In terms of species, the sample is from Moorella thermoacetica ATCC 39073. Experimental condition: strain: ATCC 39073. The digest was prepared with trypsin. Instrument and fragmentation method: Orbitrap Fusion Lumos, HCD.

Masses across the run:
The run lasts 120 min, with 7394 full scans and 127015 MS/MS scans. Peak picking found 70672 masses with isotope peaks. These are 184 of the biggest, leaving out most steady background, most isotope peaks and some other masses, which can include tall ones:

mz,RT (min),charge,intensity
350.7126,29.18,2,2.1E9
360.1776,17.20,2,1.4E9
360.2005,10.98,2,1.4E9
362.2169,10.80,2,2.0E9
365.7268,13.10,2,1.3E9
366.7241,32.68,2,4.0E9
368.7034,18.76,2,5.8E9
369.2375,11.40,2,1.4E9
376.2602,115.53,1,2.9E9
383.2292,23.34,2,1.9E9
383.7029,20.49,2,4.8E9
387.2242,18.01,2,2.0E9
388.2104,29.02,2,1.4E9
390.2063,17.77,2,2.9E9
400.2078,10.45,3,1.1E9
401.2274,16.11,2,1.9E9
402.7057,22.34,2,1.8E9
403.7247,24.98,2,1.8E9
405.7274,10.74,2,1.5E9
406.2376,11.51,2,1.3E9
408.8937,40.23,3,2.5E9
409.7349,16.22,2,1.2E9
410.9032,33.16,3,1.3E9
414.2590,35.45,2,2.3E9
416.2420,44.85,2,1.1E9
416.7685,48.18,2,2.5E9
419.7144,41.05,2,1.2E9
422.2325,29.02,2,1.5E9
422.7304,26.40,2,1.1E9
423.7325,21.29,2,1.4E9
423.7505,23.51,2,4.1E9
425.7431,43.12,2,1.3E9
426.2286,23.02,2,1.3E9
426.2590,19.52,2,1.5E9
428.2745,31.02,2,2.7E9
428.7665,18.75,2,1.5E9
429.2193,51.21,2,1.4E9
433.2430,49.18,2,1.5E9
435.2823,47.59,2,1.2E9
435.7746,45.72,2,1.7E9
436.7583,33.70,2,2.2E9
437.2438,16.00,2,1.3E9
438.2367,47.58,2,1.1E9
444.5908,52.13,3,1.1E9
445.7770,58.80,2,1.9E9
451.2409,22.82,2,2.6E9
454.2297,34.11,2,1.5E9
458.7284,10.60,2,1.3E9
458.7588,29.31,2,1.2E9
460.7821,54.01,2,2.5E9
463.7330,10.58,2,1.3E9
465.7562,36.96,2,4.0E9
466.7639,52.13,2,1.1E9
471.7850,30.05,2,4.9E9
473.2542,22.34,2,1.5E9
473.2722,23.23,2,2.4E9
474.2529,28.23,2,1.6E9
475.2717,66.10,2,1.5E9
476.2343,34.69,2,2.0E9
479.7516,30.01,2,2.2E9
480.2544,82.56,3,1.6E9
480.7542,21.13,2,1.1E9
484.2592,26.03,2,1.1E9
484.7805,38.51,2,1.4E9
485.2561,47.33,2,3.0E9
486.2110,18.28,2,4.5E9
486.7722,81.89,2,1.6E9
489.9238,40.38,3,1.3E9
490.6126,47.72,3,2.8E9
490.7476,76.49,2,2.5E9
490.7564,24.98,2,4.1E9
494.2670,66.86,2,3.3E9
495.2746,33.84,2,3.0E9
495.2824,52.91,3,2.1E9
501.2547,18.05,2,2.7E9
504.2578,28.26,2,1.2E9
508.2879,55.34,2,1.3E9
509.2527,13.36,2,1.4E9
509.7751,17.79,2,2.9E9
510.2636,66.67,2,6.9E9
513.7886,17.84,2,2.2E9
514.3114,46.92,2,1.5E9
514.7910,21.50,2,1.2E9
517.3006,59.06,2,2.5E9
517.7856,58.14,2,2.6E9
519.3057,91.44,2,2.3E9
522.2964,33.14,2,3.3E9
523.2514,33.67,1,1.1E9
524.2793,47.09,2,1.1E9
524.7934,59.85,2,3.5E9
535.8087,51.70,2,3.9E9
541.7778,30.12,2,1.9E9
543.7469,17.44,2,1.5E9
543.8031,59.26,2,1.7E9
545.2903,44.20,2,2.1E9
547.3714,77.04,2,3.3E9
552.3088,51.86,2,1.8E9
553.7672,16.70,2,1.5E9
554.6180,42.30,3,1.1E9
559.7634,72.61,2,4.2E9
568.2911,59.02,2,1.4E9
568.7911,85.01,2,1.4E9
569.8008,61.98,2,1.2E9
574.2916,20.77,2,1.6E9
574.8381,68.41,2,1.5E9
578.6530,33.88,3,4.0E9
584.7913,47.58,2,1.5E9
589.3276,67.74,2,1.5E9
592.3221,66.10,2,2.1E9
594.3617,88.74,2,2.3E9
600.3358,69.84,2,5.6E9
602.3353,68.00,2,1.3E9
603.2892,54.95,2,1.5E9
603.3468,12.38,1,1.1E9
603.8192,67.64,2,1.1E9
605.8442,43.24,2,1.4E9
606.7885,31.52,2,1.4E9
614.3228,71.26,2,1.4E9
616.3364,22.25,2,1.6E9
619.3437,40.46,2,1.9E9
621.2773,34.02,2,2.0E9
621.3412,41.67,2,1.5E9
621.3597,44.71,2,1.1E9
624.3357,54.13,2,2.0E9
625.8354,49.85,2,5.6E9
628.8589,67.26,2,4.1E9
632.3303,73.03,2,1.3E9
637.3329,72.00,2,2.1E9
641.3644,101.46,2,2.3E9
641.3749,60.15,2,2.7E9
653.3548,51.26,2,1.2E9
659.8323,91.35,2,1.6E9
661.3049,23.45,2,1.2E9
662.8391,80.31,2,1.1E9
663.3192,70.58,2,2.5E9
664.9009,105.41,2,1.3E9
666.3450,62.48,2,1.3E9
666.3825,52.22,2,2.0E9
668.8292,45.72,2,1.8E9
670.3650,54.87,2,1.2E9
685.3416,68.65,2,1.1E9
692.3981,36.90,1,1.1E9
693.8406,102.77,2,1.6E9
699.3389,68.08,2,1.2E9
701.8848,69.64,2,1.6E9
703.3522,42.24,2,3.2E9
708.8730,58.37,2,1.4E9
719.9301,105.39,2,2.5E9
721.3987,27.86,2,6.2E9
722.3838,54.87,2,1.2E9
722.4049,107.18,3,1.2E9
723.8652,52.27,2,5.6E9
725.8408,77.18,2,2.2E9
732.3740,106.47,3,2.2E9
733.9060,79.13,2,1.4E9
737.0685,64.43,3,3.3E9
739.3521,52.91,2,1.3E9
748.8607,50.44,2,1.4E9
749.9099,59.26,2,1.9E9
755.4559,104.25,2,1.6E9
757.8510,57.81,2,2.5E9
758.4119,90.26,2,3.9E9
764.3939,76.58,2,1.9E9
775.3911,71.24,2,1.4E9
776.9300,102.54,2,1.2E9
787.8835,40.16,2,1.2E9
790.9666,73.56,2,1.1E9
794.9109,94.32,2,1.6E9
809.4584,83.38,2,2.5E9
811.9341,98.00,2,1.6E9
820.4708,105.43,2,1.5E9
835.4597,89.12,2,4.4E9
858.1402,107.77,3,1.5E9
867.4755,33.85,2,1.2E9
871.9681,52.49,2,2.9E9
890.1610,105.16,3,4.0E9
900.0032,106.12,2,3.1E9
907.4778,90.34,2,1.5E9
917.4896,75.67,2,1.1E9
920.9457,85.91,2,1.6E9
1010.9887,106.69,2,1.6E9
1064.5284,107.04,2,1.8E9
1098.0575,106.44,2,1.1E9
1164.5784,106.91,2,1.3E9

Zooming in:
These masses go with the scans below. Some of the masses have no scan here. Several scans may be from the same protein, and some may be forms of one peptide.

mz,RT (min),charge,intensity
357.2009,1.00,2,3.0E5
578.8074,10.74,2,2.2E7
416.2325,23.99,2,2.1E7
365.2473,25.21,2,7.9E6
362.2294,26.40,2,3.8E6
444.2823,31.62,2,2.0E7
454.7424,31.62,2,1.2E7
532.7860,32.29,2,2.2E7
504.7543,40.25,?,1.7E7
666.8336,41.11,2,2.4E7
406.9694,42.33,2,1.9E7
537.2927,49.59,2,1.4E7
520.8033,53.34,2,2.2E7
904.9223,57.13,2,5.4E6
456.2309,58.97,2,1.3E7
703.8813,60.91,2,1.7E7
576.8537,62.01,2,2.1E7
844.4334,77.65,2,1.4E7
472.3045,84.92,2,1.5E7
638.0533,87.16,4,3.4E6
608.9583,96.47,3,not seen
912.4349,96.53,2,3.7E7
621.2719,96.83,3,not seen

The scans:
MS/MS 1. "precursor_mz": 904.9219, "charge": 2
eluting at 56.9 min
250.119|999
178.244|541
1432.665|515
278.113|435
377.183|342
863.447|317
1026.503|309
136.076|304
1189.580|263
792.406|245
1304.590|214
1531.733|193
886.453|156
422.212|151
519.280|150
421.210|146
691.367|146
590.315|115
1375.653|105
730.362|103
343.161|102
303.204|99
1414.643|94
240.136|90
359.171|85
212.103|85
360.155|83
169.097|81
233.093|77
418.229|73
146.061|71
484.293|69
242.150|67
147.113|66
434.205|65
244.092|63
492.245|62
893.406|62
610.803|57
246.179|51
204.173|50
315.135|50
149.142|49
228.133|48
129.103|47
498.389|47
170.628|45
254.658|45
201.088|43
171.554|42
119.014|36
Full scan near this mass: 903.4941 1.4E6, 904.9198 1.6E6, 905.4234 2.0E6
Match: NYVGADYYATTATDGVK
Assignment confidence: 99%
Alternative assignments: -
Source protein: 5-methyltetrahydrofolate--homocysteine S-methyltransferase (Moth_1316, Q2RIW0)
Interpreted peaks: y1 +K (147.11) | y2 +V (246.18) | y3 +G (303.20) | y4 +D (418.23) | y5 +T (519.28) | y6 +A (590.32) | y7 +T (691.37) | y8 +T (792.41) | y9 +A (863.45) | y10 +Y (1026.50) | y11 +Y (1189.58) | y12 +D (1304.59) | y13 +A (1375.65) | y14 +G (1432.67) | y15 +V (1531.73) | b2 +NY (278.11) | b3 +V (377.18) | b4 +G (434.21) | y1-H2O (129.10) | y14-H2O (1414.64) | b3-H2O (359.17) | b3-NH3 (360.16) | a2 (250.12) | internal VGA (228.13) | internal GAD (244.09) | internal VGAD (343.16) | Imm-Y (136.08)

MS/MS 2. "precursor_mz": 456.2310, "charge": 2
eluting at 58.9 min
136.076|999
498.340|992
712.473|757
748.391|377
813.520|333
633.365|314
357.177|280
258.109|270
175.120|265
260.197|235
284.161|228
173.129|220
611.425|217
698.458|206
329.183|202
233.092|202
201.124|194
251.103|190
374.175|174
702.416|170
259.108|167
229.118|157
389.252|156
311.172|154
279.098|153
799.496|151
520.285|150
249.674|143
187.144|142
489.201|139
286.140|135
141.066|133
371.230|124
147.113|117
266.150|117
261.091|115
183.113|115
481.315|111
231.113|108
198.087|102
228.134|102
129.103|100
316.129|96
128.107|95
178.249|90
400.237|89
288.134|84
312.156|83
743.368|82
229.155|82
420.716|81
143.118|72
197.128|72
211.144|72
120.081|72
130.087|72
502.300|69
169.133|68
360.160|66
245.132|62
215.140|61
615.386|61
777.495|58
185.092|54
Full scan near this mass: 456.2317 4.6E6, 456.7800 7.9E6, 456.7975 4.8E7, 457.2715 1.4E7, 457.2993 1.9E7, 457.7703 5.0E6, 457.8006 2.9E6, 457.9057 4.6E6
Match: YDLMEIK
Assignment confidence: 99%
Alternative assignments: -
Source protein: Type II secretion system protein GspF domain-containing protein (Moth_0325, Q2RLN0)
Interpreted peaks: y1 +K (147.11) | y2 +I (260.20) | y4 +ME (520.29) | y5 +L (633.37) | y6 +D (748.39) | b2 +YD (279.10) | y1-H2O (129.10) | y1-NH3 (130.09) | y3-H2O (371.23) | b2-H2O (261.09) | b3-H2O (374.18) | a2 (251.10) | internal DLM (360.16) | internal DLME (489.20) | Imm-Y (136.08)

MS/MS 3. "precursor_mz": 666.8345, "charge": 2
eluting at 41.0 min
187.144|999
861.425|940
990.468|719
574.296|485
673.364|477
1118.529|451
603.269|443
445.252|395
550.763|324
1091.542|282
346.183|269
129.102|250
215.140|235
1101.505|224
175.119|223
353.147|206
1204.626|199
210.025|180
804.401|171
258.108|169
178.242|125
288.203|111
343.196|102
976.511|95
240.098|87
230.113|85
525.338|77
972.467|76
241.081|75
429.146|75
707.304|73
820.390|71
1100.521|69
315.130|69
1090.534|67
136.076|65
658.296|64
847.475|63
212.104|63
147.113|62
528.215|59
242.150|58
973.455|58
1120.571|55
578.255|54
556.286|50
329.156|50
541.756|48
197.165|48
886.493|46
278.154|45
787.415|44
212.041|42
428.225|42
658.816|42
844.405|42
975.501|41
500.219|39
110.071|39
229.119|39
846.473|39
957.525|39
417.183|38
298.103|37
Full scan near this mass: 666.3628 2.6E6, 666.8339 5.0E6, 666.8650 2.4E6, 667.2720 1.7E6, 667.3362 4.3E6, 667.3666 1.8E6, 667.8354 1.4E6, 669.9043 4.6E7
Match: TLQEGMVEVGNR
Assignment confidence: 99%
Alternative assignments: -
Source protein: 5-methyltetrahydrofolate--homocysteine S-methyltransferase (Moth_1316, Q2RIW0)
Interpreted peaks: y1 +R (175.12) | y3 +GN (346.18) | y4 +V (445.25) | y5 +E (574.30) | y6 +V (673.36) | y7 +M (804.40) | y8 +G (861.43) | y9 +E (990.47) | y10 +Q (1118.53) | b2 +TL (215.14) | b3 +Q (343.20) | y3-NH3 (329.16) | y4-NH3 (428.23) | y5-H2O (556.29) | y8-NH3 (844.41) | y9-H2O (972.47) | y10-H2O (1100.52) | y10-NH3 (1101.51) | y10-H2O^2+ (550.76) | a2 (187.14) | internal VE (229.12) | internal QE-CO (230.11) | internal QE-H2O (240.10) | internal LQ (242.15) | internal QE (258.11) | internal QEG (315.13) | internal EGMV (417.18)

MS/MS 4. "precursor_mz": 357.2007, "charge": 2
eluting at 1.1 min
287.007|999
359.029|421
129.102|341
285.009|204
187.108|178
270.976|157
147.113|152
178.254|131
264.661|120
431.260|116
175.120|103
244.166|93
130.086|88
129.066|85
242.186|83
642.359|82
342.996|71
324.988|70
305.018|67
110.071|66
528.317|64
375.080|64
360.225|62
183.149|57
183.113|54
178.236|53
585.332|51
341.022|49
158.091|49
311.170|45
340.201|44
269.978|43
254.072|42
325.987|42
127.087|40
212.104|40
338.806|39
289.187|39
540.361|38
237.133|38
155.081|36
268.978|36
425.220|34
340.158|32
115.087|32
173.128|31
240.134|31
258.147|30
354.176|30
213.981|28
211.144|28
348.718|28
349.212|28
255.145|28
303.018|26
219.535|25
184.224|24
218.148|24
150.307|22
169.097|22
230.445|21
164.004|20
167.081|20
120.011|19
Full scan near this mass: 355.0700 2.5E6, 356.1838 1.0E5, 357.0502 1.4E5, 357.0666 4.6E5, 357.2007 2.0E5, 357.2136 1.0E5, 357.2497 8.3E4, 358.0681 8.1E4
Match: AGGPAAAAK
Assignment confidence: 99%
Alternative assignments: -
Source protein: Type II secretion system protein GspF domain-containing protein (Moth_0325, Q2RLN0)
Interpreted peaks: y1 +K (147.11) | y2 +A (218.15) | y3 +A (289.19) | y4 +A (360.23) | y5 +A (431.26) | y6 +P (528.32) | y6^2+ (264.66) | y7 +G (585.33) | y8 +G (642.36) | b2 +AG (129.07) | b5 +GPA (354.18) | b6 +A (425.22) | y1-H2O (129.10) | y1-NH3 (130.09) | a3 (158.09)

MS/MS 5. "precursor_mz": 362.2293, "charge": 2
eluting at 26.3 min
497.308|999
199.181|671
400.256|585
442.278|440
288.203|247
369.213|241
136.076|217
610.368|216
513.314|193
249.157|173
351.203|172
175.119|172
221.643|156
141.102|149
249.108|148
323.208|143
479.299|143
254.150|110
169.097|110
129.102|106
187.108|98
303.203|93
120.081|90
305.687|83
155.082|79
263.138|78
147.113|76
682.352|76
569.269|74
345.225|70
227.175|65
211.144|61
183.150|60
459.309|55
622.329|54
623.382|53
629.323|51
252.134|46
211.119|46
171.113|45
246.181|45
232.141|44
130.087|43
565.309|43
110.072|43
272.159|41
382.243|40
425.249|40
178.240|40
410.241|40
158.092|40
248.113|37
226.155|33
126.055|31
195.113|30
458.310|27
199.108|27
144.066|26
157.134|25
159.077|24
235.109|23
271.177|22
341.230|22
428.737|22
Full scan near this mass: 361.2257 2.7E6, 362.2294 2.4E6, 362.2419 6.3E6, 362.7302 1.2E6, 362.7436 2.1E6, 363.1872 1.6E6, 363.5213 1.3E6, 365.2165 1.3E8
Match: IPAPLGR
Assignment confidence: 99%
Alternative assignments: -
Source protein: Type II secretion system protein GspF domain-containing protein (Moth_0325, Q2RLN0)
Interpreted peaks: y1 +R (175.12) | y2 +G (232.14) | y3 +L (345.23) | y4 +P (442.28) | y4^2+ (221.64) | y5 +A (513.31) | y6 +P (610.37) | y6^2+ (305.69) | b2 +IP (211.14) | y1-NH3 (158.09) | y4-NH3 (425.25) | a2 (183.15)

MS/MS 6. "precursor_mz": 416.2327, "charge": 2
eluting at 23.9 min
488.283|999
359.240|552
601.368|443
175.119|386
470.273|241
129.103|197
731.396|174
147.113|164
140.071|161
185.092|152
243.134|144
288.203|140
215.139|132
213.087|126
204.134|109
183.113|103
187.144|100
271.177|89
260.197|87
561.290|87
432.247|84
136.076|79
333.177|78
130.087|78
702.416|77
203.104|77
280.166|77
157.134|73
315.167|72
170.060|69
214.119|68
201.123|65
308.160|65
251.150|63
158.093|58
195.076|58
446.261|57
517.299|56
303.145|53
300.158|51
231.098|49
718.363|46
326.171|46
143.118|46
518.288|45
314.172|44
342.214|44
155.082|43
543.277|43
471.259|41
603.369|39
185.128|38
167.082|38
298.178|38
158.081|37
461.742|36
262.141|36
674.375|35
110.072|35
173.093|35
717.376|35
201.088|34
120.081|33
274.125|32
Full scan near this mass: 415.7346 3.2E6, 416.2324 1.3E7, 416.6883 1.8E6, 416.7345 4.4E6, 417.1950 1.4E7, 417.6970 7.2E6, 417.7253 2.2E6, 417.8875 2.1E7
Match: ETIEAIR
Assignment confidence: 99%
Alternative assignments: -
Source protein: 5-methyltetrahydrofolate--homocysteine S-methyltransferase (Moth_1316, Q2RIW0)
Interpreted peaks: y1 +R (175.12) | y2 +I (288.20) | y3 +A (359.24) | y4 +E (488.28) | y5 +I (601.37) | y6 +T (702.42) | b2 +ET (231.10) | y1-NH3 (158.09) | y2-NH3 (271.18) | y3-NH3 (342.21) | y4-H2O (470.27) | y4-NH3 (471.26) | b2-H2O (213.09) | b3-H2O (326.17) | a2 (203.10) | internal AI-CO (157.13) | internal EA-CO (173.09) | internal AI (185.13) | internal TI-CO (187.14) | internal EA (201.09) | internal TI (215.14) | internal IE (243.13) | internal IEA (314.17)

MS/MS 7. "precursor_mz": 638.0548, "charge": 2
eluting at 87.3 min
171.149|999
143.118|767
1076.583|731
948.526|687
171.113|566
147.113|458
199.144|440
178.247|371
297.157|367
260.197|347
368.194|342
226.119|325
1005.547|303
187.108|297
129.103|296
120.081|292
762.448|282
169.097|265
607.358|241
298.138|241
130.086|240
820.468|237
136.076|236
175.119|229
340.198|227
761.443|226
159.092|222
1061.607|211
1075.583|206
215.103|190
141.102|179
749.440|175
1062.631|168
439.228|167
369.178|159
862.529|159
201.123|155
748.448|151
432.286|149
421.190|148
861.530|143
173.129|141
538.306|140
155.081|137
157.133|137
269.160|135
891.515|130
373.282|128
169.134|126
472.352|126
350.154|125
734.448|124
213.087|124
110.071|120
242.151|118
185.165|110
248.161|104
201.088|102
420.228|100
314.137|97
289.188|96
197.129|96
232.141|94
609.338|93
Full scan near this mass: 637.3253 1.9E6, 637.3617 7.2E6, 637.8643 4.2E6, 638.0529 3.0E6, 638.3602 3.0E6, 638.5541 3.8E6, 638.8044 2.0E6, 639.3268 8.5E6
Match: no confident match

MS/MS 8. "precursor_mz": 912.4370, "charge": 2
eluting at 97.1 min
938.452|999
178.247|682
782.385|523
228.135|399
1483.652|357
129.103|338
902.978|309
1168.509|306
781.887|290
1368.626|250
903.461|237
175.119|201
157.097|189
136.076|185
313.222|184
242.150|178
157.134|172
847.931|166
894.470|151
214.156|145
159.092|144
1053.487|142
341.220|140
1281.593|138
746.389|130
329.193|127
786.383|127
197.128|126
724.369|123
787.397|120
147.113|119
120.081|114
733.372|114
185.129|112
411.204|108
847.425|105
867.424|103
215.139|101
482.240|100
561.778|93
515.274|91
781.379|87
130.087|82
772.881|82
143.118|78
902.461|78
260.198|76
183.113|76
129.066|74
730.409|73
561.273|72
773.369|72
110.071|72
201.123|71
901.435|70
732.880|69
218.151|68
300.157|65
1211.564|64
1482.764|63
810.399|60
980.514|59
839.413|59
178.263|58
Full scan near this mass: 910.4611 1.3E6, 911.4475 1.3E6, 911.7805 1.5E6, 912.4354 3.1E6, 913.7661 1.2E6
Match: GVAIDSIDDPYYWGPR
Assignment confidence: 99%
Alternative assignments: -
Source protein: NLP/P60 (Moth_2104, Q2RGP3)
Interpreted peaks: y1 +R (175.12) | y3 +GP (329.19) | y4 +W (515.27) | y7 +PYY (938.45) | y8 +D (1053.49) | y9 +D (1168.51) | y10 +I (1281.59) | y11 +S (1368.63) | y12 +D (1483.65) | b2 +GV (157.10) | b3 +A (228.14) | b4 +I (341.22) | a2 (129.10) | a4 (313.22) | internal AID (300.16) | Imm-Y (136.08) | Imm-W (159.09)

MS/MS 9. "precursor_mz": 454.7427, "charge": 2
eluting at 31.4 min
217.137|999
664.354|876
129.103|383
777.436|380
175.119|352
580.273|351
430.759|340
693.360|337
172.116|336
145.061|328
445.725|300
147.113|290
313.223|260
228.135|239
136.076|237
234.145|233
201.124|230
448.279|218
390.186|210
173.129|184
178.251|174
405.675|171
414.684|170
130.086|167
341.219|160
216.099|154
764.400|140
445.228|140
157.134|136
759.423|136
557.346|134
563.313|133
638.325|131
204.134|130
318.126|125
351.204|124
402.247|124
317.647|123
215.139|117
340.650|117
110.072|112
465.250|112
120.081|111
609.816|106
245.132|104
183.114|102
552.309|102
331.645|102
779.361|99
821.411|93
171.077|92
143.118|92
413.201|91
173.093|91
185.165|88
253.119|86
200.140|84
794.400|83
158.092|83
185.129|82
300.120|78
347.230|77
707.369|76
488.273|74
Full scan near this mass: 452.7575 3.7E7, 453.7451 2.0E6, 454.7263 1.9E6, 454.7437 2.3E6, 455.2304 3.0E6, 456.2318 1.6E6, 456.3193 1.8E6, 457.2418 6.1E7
Match: MLTDTLSK
Assignment confidence: 99%
Alternative assignments: -
Source protein: 5-methyltetrahydrofolate--homocysteine S-methyltransferase (Moth_1316, Q2RIW0)
Interpreted peaks: y1 +K (147.11) | y2 +S (234.15) | y3 +L (347.23) | y4 +T (448.28) | y6 +TD (664.35) | y7 +L (777.44) | b2 +ML (245.13) | y1-H2O (129.10) | y1-NH3 (130.09) | y7-H2O (759.42) | a2 (217.14)
Further peaks fit a co-eluting peptide: SGALDNFGK/2 at m/z 454.73, with b2 (145.06) | y2 (204.13) | b3 (216.10) | y3 (351.20) | y4 (465.25) | y5 (580.27) | y6 (693.36) | y7 (764.40)

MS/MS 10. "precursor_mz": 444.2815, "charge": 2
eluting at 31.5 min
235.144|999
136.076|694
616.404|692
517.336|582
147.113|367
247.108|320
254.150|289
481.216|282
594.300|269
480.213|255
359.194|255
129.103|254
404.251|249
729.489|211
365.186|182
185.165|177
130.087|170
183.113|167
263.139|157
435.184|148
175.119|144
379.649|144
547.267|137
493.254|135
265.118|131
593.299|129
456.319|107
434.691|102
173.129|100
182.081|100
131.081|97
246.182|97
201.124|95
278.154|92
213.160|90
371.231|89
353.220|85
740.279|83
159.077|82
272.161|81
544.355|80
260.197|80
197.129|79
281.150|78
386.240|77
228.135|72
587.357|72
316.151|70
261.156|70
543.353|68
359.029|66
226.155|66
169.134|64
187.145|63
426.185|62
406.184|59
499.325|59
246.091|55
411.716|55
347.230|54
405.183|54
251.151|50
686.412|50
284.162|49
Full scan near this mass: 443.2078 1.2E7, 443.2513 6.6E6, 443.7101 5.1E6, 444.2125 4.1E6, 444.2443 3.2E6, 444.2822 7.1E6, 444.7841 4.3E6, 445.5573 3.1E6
Match: GTIVIGTVK
Assignment confidence: 99%
Alternative assignments: -
Source protein: 5-methyltetrahydrofolate--homocysteine S-methyltransferase (Moth_1316, Q2RIW0)
Interpreted peaks: y1 +K (147.11) | y2 +V (246.18) | y3 +T (347.23) | y4 +G (404.25) | y5 +I (517.34) | y6 +V (616.40) | y7 +I (729.49) | b2 +GT (159.08) | b3 +I (272.16) | b4 +V (371.23) | y1-H2O (129.10) | y1-NH3 (130.09) | y4-H2O (386.24) | y5-H2O (499.33) | b3-H2O (254.15) | b4-H2O (353.22) | a2 (131.08)

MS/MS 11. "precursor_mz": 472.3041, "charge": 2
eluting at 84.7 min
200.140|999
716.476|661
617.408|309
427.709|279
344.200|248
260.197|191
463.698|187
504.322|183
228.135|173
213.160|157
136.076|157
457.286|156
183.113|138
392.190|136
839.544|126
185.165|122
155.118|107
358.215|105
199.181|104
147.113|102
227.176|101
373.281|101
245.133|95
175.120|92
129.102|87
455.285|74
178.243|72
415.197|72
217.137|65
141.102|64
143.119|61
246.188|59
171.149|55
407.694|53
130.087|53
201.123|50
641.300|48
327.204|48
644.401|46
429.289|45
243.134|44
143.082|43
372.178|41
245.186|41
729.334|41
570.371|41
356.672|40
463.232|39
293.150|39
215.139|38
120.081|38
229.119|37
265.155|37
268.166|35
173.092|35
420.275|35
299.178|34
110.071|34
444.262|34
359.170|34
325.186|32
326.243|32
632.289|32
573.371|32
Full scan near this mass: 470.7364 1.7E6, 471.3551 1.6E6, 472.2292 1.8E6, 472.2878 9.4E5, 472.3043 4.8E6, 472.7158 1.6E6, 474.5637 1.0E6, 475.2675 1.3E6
Match: NIVIMLLK
Assignment confidence: 99%
Alternative assignments: -
Source protein: 5-methyltetrahydrofolate--homocysteine S-methyltransferase (Moth_1316, Q2RIW0)
Interpreted peaks: y1 +K (147.11) | y2 +L (260.20) | y3 +L (373.28) | y4 +M (504.32) | y5 +I (617.41) | y6 +V (716.48) | b2 +NI (228.14) | b3 +V (327.20) | y1-H2O (129.10) | y1-NH3 (130.09) | a2 (200.14) | internal IV-CO (185.17) | internal LL-CO (199.18) | internal IV (213.16) | internal IM-CO (217.14) | internal LL (227.18) | internal IM (245.13) | internal IVI (326.24) | internal VIM (344.20) | internal IML (358.22) | internal IVIM (457.29)

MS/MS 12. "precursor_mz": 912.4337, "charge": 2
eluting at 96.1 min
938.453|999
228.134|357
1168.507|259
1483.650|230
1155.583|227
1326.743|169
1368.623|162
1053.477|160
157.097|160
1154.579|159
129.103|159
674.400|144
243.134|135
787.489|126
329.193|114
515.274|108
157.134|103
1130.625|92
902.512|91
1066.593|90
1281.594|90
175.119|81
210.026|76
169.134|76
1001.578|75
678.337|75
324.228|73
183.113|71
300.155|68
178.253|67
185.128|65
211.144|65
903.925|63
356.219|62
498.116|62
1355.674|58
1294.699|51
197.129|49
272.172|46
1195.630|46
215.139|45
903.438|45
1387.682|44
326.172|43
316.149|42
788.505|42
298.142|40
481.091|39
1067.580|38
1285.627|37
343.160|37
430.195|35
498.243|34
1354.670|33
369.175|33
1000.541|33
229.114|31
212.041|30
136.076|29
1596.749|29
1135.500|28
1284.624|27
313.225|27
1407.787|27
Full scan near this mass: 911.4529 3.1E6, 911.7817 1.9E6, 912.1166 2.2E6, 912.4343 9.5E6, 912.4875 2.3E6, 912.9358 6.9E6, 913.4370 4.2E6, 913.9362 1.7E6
The same precursor as scan 8. Recurring here: scan 8's y3, y4, y7, y8, y9, y10, y11 and y12.
Match: GVAIDSIDDPYYWGPR
Assignment confidence: 99%
Alternative assignments: -
Source protein: NLP/P60 (Moth_2104, Q2RGP3)
Interpreted peaks: y1 +R (175.12) | y2 +P (272.17) | y3 +G (329.19) | y4 +W (515.27) | y5 +Y (678.34) | y7 +PY (938.45) | y8 +D (1053.48) | y9 +D (1168.51) | y10 +I (1281.59) | y11 +S (1368.62) | y12 +D (1483.65) | y13 +I (1596.75) | b2 +GV (157.10) | b3 +A (228.13) | y4-NH3 (498.24) | a2 (129.10) | prec-H2O^2+ (903.44) | prec-NH3^2+ (903.93) | internal AI-CO (157.13) | internal AI (185.13) | internal IDS-H2O (298.14) | internal AID (300.16) | internal IDS (316.15) | Imm-Y (136.08)

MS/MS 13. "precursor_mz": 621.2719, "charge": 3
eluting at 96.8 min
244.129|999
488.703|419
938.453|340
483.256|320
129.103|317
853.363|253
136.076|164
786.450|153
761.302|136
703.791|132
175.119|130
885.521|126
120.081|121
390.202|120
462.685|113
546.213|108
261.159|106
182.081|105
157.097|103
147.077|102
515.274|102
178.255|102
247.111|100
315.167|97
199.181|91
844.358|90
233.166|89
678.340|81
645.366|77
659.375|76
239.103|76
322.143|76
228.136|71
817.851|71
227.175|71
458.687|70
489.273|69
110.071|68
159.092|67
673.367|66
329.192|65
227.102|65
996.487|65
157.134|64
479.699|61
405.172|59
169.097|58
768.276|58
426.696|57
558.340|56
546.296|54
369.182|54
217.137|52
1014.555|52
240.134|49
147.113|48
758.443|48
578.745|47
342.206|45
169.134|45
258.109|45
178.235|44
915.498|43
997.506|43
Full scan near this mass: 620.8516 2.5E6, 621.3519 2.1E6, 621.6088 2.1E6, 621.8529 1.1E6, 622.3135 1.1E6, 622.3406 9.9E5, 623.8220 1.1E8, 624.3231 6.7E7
Compared with scan 8, the neutral mass is about 37.93 Da heavier. Shared peaks include scan 8's b2, b3, y1, y3, y4 and y7.
Match: GVAIDSIDDPYYWGPR with a calcium ion in place of two protons (+37.947 Da) (unlocalised)
Assignment confidence: 90%
Alternative assignments: -
Source protein: NLP/P60 (Moth_2104, Q2RGP3)
Interpreted peaks: y1 +R (175.12) | y3 +GP (329.19) | y4 +W (515.27) | y5 +Y (678.34) | y7 +PY (938.45) | y8^2+ +D(ca) (546.21) | y11^2+ +SID (703.79) | y12^2+ +D (761.30) | y13^2+ +I (817.85) | y14^2+ +A (853.36) | b2 +GV (157.10) | b3 +A (228.14) | y14-H2O^2+ (844.36) | a2 (129.10) | Imm-Y (136.08) | Imm-W (159.09)

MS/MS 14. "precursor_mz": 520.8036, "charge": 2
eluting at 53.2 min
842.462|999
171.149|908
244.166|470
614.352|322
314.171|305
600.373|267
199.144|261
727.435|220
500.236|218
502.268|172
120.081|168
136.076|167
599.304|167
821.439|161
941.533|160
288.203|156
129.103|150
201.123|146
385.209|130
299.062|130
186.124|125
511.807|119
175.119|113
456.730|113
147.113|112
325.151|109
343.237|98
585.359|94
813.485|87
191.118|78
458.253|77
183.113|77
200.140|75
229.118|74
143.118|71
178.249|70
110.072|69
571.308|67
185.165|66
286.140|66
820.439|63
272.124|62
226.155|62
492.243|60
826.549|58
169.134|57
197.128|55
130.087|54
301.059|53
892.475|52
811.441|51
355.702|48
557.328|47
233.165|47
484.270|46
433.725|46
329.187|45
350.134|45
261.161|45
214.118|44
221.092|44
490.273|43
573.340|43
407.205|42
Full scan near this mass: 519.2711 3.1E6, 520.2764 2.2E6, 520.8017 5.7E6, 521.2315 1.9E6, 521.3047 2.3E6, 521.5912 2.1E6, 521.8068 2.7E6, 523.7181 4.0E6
Match: VVDLGVDVPK
Assignment confidence: 99%
Alternative assignments: -
Source protein: 5-methyltetrahydrofolate--homocysteine S-methyltransferase (Moth_1316, Q2RIW0)
Interpreted peaks: y1 +K (147.11) | y2 +P (244.17) | y3 +V (343.24) | y5 +VD (557.33) | y6 +G (614.35) | y7 +L (727.44) | y8 +D (842.46) | y9 +V (941.53) | b2 +VV (199.14) | b3 +D (314.17) | y1-H2O (129.10) | y1-NH3 (130.09) | y2-H2O (226.16) | a2 (171.15) | internal VP-CO (169.13) | internal VP (197.13) | internal DL-CO (201.12) | internal DL (229.12) | internal GVD (272.12) | internal DLG (286.14) | internal VDLG (385.21)

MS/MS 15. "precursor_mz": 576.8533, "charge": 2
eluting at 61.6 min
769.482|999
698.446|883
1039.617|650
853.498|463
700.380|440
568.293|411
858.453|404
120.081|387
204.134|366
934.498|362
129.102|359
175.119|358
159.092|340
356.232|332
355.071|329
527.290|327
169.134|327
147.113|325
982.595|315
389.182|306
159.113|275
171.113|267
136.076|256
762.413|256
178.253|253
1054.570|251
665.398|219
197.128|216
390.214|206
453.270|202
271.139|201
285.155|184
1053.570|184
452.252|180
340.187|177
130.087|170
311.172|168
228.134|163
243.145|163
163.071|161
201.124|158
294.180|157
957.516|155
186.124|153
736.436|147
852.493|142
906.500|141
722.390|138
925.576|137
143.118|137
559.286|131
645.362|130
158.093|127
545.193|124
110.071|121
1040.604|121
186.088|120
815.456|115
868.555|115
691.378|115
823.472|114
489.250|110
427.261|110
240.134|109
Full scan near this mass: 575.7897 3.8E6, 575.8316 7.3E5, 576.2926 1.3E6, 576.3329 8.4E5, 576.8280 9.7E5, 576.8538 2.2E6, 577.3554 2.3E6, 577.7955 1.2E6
Match: LGGGVAPLEIVK
Assignment confidence: 99%
Alternative assignments: -
Source protein: 5-methyltetrahydrofolate--homocysteine S-methyltransferase (Moth_1316, Q2RIW0)
Interpreted peaks: y1 +K (147.11) | y6 (698.45) | y7 +A (769.48) | y8 +V (868.56) | y9 +G (925.58) | y10 +G (982.60) | y11 +G (1039.62) | b2 +LG (171.11) | b3 +G (228.13) | b4 +G (285.16) | b8 (665.40) | y1-H2O (129.10) | y1-NH3 (130.09) | a2 (143.12) | internal GGGV (271.14) | internal PLE (340.19) | internal PLEI (453.27)

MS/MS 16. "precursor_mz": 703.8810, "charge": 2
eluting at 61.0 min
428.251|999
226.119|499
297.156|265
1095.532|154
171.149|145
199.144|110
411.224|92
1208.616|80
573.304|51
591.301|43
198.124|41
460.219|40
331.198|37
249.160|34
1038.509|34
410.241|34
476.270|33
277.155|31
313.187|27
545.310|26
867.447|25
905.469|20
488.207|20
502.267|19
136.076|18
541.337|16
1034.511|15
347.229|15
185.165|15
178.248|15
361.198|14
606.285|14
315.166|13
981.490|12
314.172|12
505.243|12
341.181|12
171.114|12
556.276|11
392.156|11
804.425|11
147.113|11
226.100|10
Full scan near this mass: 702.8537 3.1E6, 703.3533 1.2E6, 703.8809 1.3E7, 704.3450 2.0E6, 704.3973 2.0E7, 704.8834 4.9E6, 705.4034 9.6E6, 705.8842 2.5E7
Match: VVIGGNYIDETVK
Assignment confidence: 99%
Alternative assignments: -
Source protein: 5-methyltetrahydrofolate--homocysteine S-methyltransferase (Moth_1316, Q2RIW0)
Interpreted peaks: y1 +K (147.11) | y3 +TV (347.23) | y4 +E (476.27) | y5 +D (591.30) | y7 +YI (867.45) | y8 +N (981.49) | y9 +G (1038.51) | y10 +G (1095.53) | y11 +I (1208.62) | b2 +VV (199.14) | a2 (171.15) | internal GGNY (392.16) | Imm-Y (136.08)
Further peaks fit a co-eluting peptide: EMLETVVSEGTGR/2 at m/z 704.34, with y6 (606.29) | y8 (804.43) | y9 (905.47) | y10 (1034.51)

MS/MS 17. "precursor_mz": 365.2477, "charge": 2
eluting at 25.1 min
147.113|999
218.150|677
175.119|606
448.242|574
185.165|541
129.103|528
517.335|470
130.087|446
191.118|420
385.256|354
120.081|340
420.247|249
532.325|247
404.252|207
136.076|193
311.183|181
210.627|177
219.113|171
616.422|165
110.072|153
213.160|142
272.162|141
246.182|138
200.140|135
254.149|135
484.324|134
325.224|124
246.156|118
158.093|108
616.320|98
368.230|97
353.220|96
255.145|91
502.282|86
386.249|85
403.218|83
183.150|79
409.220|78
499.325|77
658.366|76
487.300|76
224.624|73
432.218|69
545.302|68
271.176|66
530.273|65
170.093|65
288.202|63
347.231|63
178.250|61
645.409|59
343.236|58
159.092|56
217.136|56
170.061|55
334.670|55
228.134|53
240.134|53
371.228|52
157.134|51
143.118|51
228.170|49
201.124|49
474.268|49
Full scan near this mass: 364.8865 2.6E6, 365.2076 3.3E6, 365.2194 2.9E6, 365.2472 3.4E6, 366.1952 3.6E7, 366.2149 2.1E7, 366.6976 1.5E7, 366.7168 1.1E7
Relative to scan 10, this peptide measures about 158.07 Da lighter. The peaks in common include scan 10's y1, y2, y3, y4 and y5. Shifted by that mass: that scan's b4 to 213.16 (b2 here).
Match: IVIGTVK
Assignment confidence: 65%
Alternative assignments: IVLGTVK 20%; other 15%
The sequence fits with Ile and with Leu.
Source protein: 5-methyltetrahydrofolate--homocysteine S-methyltransferase (Moth_1316, Q2RIW0)
Interpreted peaks, assuming the first: y1 +K (147.11) | y2 +V (246.18) | y3 +T (347.23) | y4 +G (404.25) | y5 +I (517.34) | b2 +IV (213.16) | y1-H2O (129.10) | y1-NH3 (130.09) | y2-H2O (228.17) | y5-H2O (499.33) | a2 (185.17) | internal IGT-H2O (254.15) | internal IGT (272.16) | internal VIGT (371.23)
Further peaks fit a co-eluting peptide: RPGHIFPLR/3 at m/z 364.89, with y1 (175.12) | y2 (288.20) | b3 (311.18) | y3 (385.26) | b4 (448.24) | y4 (532.33) | y5 (645.41)

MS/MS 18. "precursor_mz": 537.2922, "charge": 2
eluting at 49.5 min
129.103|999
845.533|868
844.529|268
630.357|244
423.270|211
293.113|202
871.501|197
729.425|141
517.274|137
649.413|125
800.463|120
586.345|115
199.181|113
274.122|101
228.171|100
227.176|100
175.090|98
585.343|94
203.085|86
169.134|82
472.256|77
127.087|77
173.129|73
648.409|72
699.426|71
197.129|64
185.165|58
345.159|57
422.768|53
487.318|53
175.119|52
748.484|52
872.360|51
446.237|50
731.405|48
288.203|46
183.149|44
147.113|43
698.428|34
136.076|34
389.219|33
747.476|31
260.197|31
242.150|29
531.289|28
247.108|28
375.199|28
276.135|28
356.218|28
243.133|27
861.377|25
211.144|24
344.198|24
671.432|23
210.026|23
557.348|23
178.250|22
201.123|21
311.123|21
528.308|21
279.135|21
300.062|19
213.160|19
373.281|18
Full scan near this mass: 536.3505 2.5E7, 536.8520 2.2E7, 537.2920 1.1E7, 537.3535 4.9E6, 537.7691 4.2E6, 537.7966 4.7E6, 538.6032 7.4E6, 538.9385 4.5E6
Match: AMAAVLAAAER
Assignment confidence: 99%
Alternative assignments: -
Source protein: Type II secretion system protein GspF domain-containing protein (Moth_0325, Q2RLN0)
Interpreted peaks: y1 +R (175.12) | y3 +AE (375.20) | y4 +A (446.24) | y5 +A (517.27) | y6 +L (630.36) | y7 +V (729.43) | y8 +A (800.46) | y9 +A (871.50) | b2 +AM (203.09) | b3 +A (274.12) | b4 +A (345.16) | a2 (175.09) | internal AAV (242.15)

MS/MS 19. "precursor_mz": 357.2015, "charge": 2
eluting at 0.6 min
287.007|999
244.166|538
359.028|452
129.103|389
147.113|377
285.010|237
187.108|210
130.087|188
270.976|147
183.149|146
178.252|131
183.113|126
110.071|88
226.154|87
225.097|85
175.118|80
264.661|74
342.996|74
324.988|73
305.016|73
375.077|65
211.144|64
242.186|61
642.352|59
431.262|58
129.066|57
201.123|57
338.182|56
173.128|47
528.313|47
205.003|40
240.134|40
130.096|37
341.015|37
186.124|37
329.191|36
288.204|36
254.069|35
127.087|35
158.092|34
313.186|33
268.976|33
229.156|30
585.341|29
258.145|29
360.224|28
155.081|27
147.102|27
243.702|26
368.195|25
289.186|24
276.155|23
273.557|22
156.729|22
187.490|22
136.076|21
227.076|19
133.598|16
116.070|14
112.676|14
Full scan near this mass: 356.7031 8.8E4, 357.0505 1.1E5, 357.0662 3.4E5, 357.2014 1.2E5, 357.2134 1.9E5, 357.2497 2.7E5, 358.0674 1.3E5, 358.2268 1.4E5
The same precursor as scan 4 and at about the same time. The peaks in common include scan 4's y1, y3, y4, y5, y6, y6^2+, y7 and y8.
Match: AGGPAAAAK
Assignment confidence: 99%
Alternative assignments: -
Source protein: Type II secretion system protein GspF domain-containing protein (Moth_0325, Q2RLN0)
Interpreted peaks: y1 +K (147.11) | y3 +AA (289.19) | y4 +A (360.22) | y5 +A (431.26) | y6 +P (528.31) | y6^2+ (264.66) | y7 +G (585.34) | y8 +G (642.35) | b2 +AG (129.07) | y1-H2O (129.10) | y1-NH3 (130.09) | y2-NH3 (201.12) | a3 (158.09)

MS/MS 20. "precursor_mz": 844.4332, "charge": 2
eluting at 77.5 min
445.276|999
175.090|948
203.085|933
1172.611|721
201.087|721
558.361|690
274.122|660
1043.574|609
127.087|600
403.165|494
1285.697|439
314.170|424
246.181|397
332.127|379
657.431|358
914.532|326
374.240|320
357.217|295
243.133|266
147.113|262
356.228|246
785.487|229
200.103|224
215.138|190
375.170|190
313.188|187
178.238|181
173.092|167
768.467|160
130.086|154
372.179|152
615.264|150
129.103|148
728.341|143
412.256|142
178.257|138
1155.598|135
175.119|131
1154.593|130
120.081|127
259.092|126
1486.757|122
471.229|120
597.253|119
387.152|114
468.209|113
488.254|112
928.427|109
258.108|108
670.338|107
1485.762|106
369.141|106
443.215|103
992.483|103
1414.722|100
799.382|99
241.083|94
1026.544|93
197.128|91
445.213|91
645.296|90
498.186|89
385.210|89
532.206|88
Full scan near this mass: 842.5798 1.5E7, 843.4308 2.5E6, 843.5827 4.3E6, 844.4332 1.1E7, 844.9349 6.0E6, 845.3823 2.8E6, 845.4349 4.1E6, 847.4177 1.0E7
Match: AMAELEEEQVLAQVK
Assignment confidence: 99%
Alternative assignments: -
Source protein: 5-methyltetrahydrofolate--homocysteine S-methyltransferase (Moth_1316, Q2RIW0)
Interpreted peaks: y1 +K (147.11) | y2 +V (246.18) | y3 +Q (374.24) | y4 +A (445.28) | y5 +L (558.36) | y6 +V (657.43) | y7 +Q (785.49) | y8 +E (914.53) | y9 +E (1043.57) | y10 +E (1172.61) | y11 +L (1285.70) | b2 +AM (203.09) | b3 +A (274.12) | b4 +E (403.17) | b6 +LE (645.30) | y1-H2O (129.10) | y1-NH3 (130.09) | y3-H2O (356.23) | y3-NH3 (357.22) | y7-NH3 (768.47) | y9-NH3 (1026.54) | y10-NH3 (1155.60) | a2 (175.09) | a4 (375.17) | internal AE-CO (173.09) | internal AQ (200.10) | internal AE (201.09) | internal EL-CO (215.14) | internal EE-H2O (241.08) | internal EL (243.13) | internal EQ (258.11) | internal EE (259.09) | internal LAQ (313.19) | internal AEL (314.17) | internal MAE (332.13) | internal EEQ-H2O (369.14) | internal ELE (372.18) | internal EEQ (387.15) | internal QVLA (412.26) | internal AELE (443.22) | internal MAEL (445.21)

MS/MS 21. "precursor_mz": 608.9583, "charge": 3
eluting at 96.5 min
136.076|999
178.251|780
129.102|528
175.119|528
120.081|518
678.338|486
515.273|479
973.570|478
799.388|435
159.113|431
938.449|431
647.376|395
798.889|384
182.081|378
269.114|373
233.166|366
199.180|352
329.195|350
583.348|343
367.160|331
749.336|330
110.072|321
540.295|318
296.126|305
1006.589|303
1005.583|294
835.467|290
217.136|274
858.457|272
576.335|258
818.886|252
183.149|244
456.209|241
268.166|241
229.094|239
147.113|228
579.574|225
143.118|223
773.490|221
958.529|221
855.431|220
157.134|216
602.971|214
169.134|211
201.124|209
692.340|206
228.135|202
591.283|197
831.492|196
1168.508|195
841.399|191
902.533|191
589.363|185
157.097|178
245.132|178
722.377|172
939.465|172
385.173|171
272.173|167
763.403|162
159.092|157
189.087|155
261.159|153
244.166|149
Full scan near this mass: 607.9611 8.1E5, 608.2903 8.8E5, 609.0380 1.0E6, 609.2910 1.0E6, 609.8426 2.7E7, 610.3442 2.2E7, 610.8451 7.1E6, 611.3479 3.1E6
Match: GVAIDSIDDPYYWGPR via the M+1 peak
Assignment confidence: 99%
Alternative assignments: -
Source protein: NLP/P60 (Moth_2104, Q2RGP3)
Interpreted peaks: y1 +R (175.12) | y2 +P (272.17) | y3 +G (329.20) | y4 +W (515.27) | y5 +Y (678.34) | y6 +Y (841.40) | y7 +P (938.45) | y9 +DD (1168.51) | b2 +GV (157.10) | b3 +A (228.14) | a2 (129.10) | Imm-Y (136.08) | Imm-W (159.09)

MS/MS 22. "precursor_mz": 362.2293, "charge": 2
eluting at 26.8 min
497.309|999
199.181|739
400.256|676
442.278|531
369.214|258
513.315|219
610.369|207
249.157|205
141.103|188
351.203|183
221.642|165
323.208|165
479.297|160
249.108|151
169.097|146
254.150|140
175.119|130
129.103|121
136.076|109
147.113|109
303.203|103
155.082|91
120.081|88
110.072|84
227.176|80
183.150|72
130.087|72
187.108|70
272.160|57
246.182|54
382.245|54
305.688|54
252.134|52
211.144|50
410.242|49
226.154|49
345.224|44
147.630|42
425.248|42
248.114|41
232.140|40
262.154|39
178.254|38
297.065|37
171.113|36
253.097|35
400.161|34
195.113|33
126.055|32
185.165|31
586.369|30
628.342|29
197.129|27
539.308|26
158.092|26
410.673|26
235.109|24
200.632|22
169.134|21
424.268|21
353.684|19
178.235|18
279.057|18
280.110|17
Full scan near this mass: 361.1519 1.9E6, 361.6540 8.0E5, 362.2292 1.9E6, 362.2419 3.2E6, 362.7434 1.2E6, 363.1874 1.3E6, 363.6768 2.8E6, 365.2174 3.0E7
Same precursor as scan 5 and at about the same time. Shared peaks include that scan's y1, y2, y3, y4, y4^2+, y5, y6 and y6^2+.
Match: IPAPLGR
Assignment confidence: 99%
Alternative assignments: -
Source protein: Type II secretion system protein GspF domain-containing protein (Moth_0325, Q2RLN0)
Interpreted peaks: y1 +R (175.12) | y2 +G (232.14) | y3 +L (345.22) | y4 +P (442.28) | y4^2+ (221.64) | y5 +A (513.32) | y6 +P (610.37) | y6^2+ (305.69) | b2 +IP (211.14) | y1-NH3 (158.09) | y4-H2O (424.27) | y4-NH3 (425.25) | a2 (183.15)

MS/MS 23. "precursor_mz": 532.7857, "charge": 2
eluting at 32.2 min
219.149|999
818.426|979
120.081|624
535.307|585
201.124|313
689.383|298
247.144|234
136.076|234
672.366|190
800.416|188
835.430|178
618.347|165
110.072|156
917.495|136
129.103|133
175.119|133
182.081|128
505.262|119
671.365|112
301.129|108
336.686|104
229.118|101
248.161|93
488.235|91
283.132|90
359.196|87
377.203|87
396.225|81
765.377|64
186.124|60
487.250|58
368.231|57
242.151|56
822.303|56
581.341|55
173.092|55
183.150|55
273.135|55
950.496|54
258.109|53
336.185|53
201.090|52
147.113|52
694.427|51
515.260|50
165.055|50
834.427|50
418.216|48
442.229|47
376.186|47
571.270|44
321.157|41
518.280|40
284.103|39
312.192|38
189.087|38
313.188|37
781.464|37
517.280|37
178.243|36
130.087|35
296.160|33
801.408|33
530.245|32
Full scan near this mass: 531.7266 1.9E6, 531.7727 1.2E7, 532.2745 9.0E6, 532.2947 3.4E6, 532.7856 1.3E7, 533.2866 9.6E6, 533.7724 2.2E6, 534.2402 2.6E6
Match: FVEALQETK
Assignment confidence: 99%
Alternative assignments: -
Source protein: 5-methyltetrahydrofolate--homocysteine S-methyltransferase (Moth_1316, Q2RIW0)
Interpreted peaks: y1 +K (147.11) | y2 +T (248.16) | y3 +E (377.20) | y4 +Q (505.26) | y5 +L (618.35) | y6 +A (689.38) | y7 +E (818.43) | y8 +V (917.50) | b2 +FV (247.14) | b3 +E (376.19) | y1-H2O (129.10) | y1-NH3 (130.09) | y3-H2O (359.20) | y4-H2O (487.25) | y4-NH3 (488.24) | y7-H2O (800.42) | a2 (219.15) | internal VE-CO (201.12) | internal VE (229.12) | internal LQ (242.15) | internal QE (258.11) | internal ALQ (313.19) | internal EALQ (442.23) | Imm-F (120.08)

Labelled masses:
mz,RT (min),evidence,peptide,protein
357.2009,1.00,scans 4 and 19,AGGPAAAAK,Type II secretion system protein GspF domain-containing protein (Q2RLN0)
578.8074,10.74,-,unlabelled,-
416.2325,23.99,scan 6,ETIEAIR,5-methyltetrahydrofolate--homocysteine S-methyltransferase (Q2RIW0)
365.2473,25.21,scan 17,IVIGTVK (I or L uncertain),5-methyltetrahydrofolate--homocysteine S-methyltransferase (Q2RIW0)
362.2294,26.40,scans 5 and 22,IPAPLGR,Type II secretion system protein GspF domain-containing protein (Q2RLN0)
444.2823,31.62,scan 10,GTIVIGTVK,5-methyltetrahydrofolate--homocysteine S-methyltransferase (Q2RIW0)
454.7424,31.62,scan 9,MLTDTLSK,5-methyltetrahydrofolate--homocysteine S-methyltransferase (Q2RIW0)
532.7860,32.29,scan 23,FVEALQETK,5-methyltetrahydrofolate--homocysteine S-methyltransferase (Q2RIW0)
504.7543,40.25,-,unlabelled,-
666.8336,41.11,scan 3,TLQEGMVEVGNR,5-methyltetrahydrofolate--homocysteine S-methyltransferase (Q2RIW0)
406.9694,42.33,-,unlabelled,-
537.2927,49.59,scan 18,AMAAVLAAAER,Type II secretion system protein GspF domain-containing protein (Q2RLN0)
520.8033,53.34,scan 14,VVDLGVDVPK,5-methyltetrahydrofolate--homocysteine S-methyltransferase (Q2RIW0)
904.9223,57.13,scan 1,NYVGADYYATTATDGVK,5-methyltetrahydrofolate--homocysteine S-methyltransferase (Q2RIW0)
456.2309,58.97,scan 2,YDLMEIK,Type II secretion system protein GspF domain-containing protein (Q2RLN0)
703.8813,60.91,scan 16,VVIGGNYIDETVK,5-methyltetrahydrofolate--homocysteine S-methyltransferase (Q2RIW0)
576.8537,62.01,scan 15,LGGGVAPLEIVK,5-methyltetrahydrofolate--homocysteine S-methyltransferase (Q2RIW0)
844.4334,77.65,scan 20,AMAELEEEQVLAQVK,5-methyltetrahydrofolate--homocysteine S-methyltransferase (Q2RIW0)
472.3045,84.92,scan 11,NIVIMLLK,5-methyltetrahydrofolate--homocysteine S-methyltransferase (Q2RIW0)
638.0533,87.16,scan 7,unlabelled,-
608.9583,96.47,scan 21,GVAIDSIDDPYYWGPR via the M+1 peak,NLP/P60 (Q2RGP3)
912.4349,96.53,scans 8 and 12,GVAIDSIDDPYYWGPR,NLP/P60 (Q2RGP3)
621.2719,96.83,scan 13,"GVAIDSIDDPYYWGPR plus a calcium ion in place of two protons (+37.947 Da), site not determined",NLP/P60 (Q2RGP3)

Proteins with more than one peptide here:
- Scans 1, 3, 6, 9, 10, 11, 14, 15, 16, 17, 20 and 23: 12 peptides of 5-methyltetrahydrofolate--homocysteine S-methyltransferase (Moth_1316, Q2RIW0). These scans cover residues 1-23, 26-49, 87-95, 104-111, 117-126, 129-137, 156-162 and 170-199 of its 207 residues.
- Scans 2, 4, 5, 18, 19 and 22: 4 peptides of Type II secretion system protein GspF domain-containing protein (Moth_0325, Q2RLN0). These scans cover residues 117-123 and 151-177 of its 261 residues.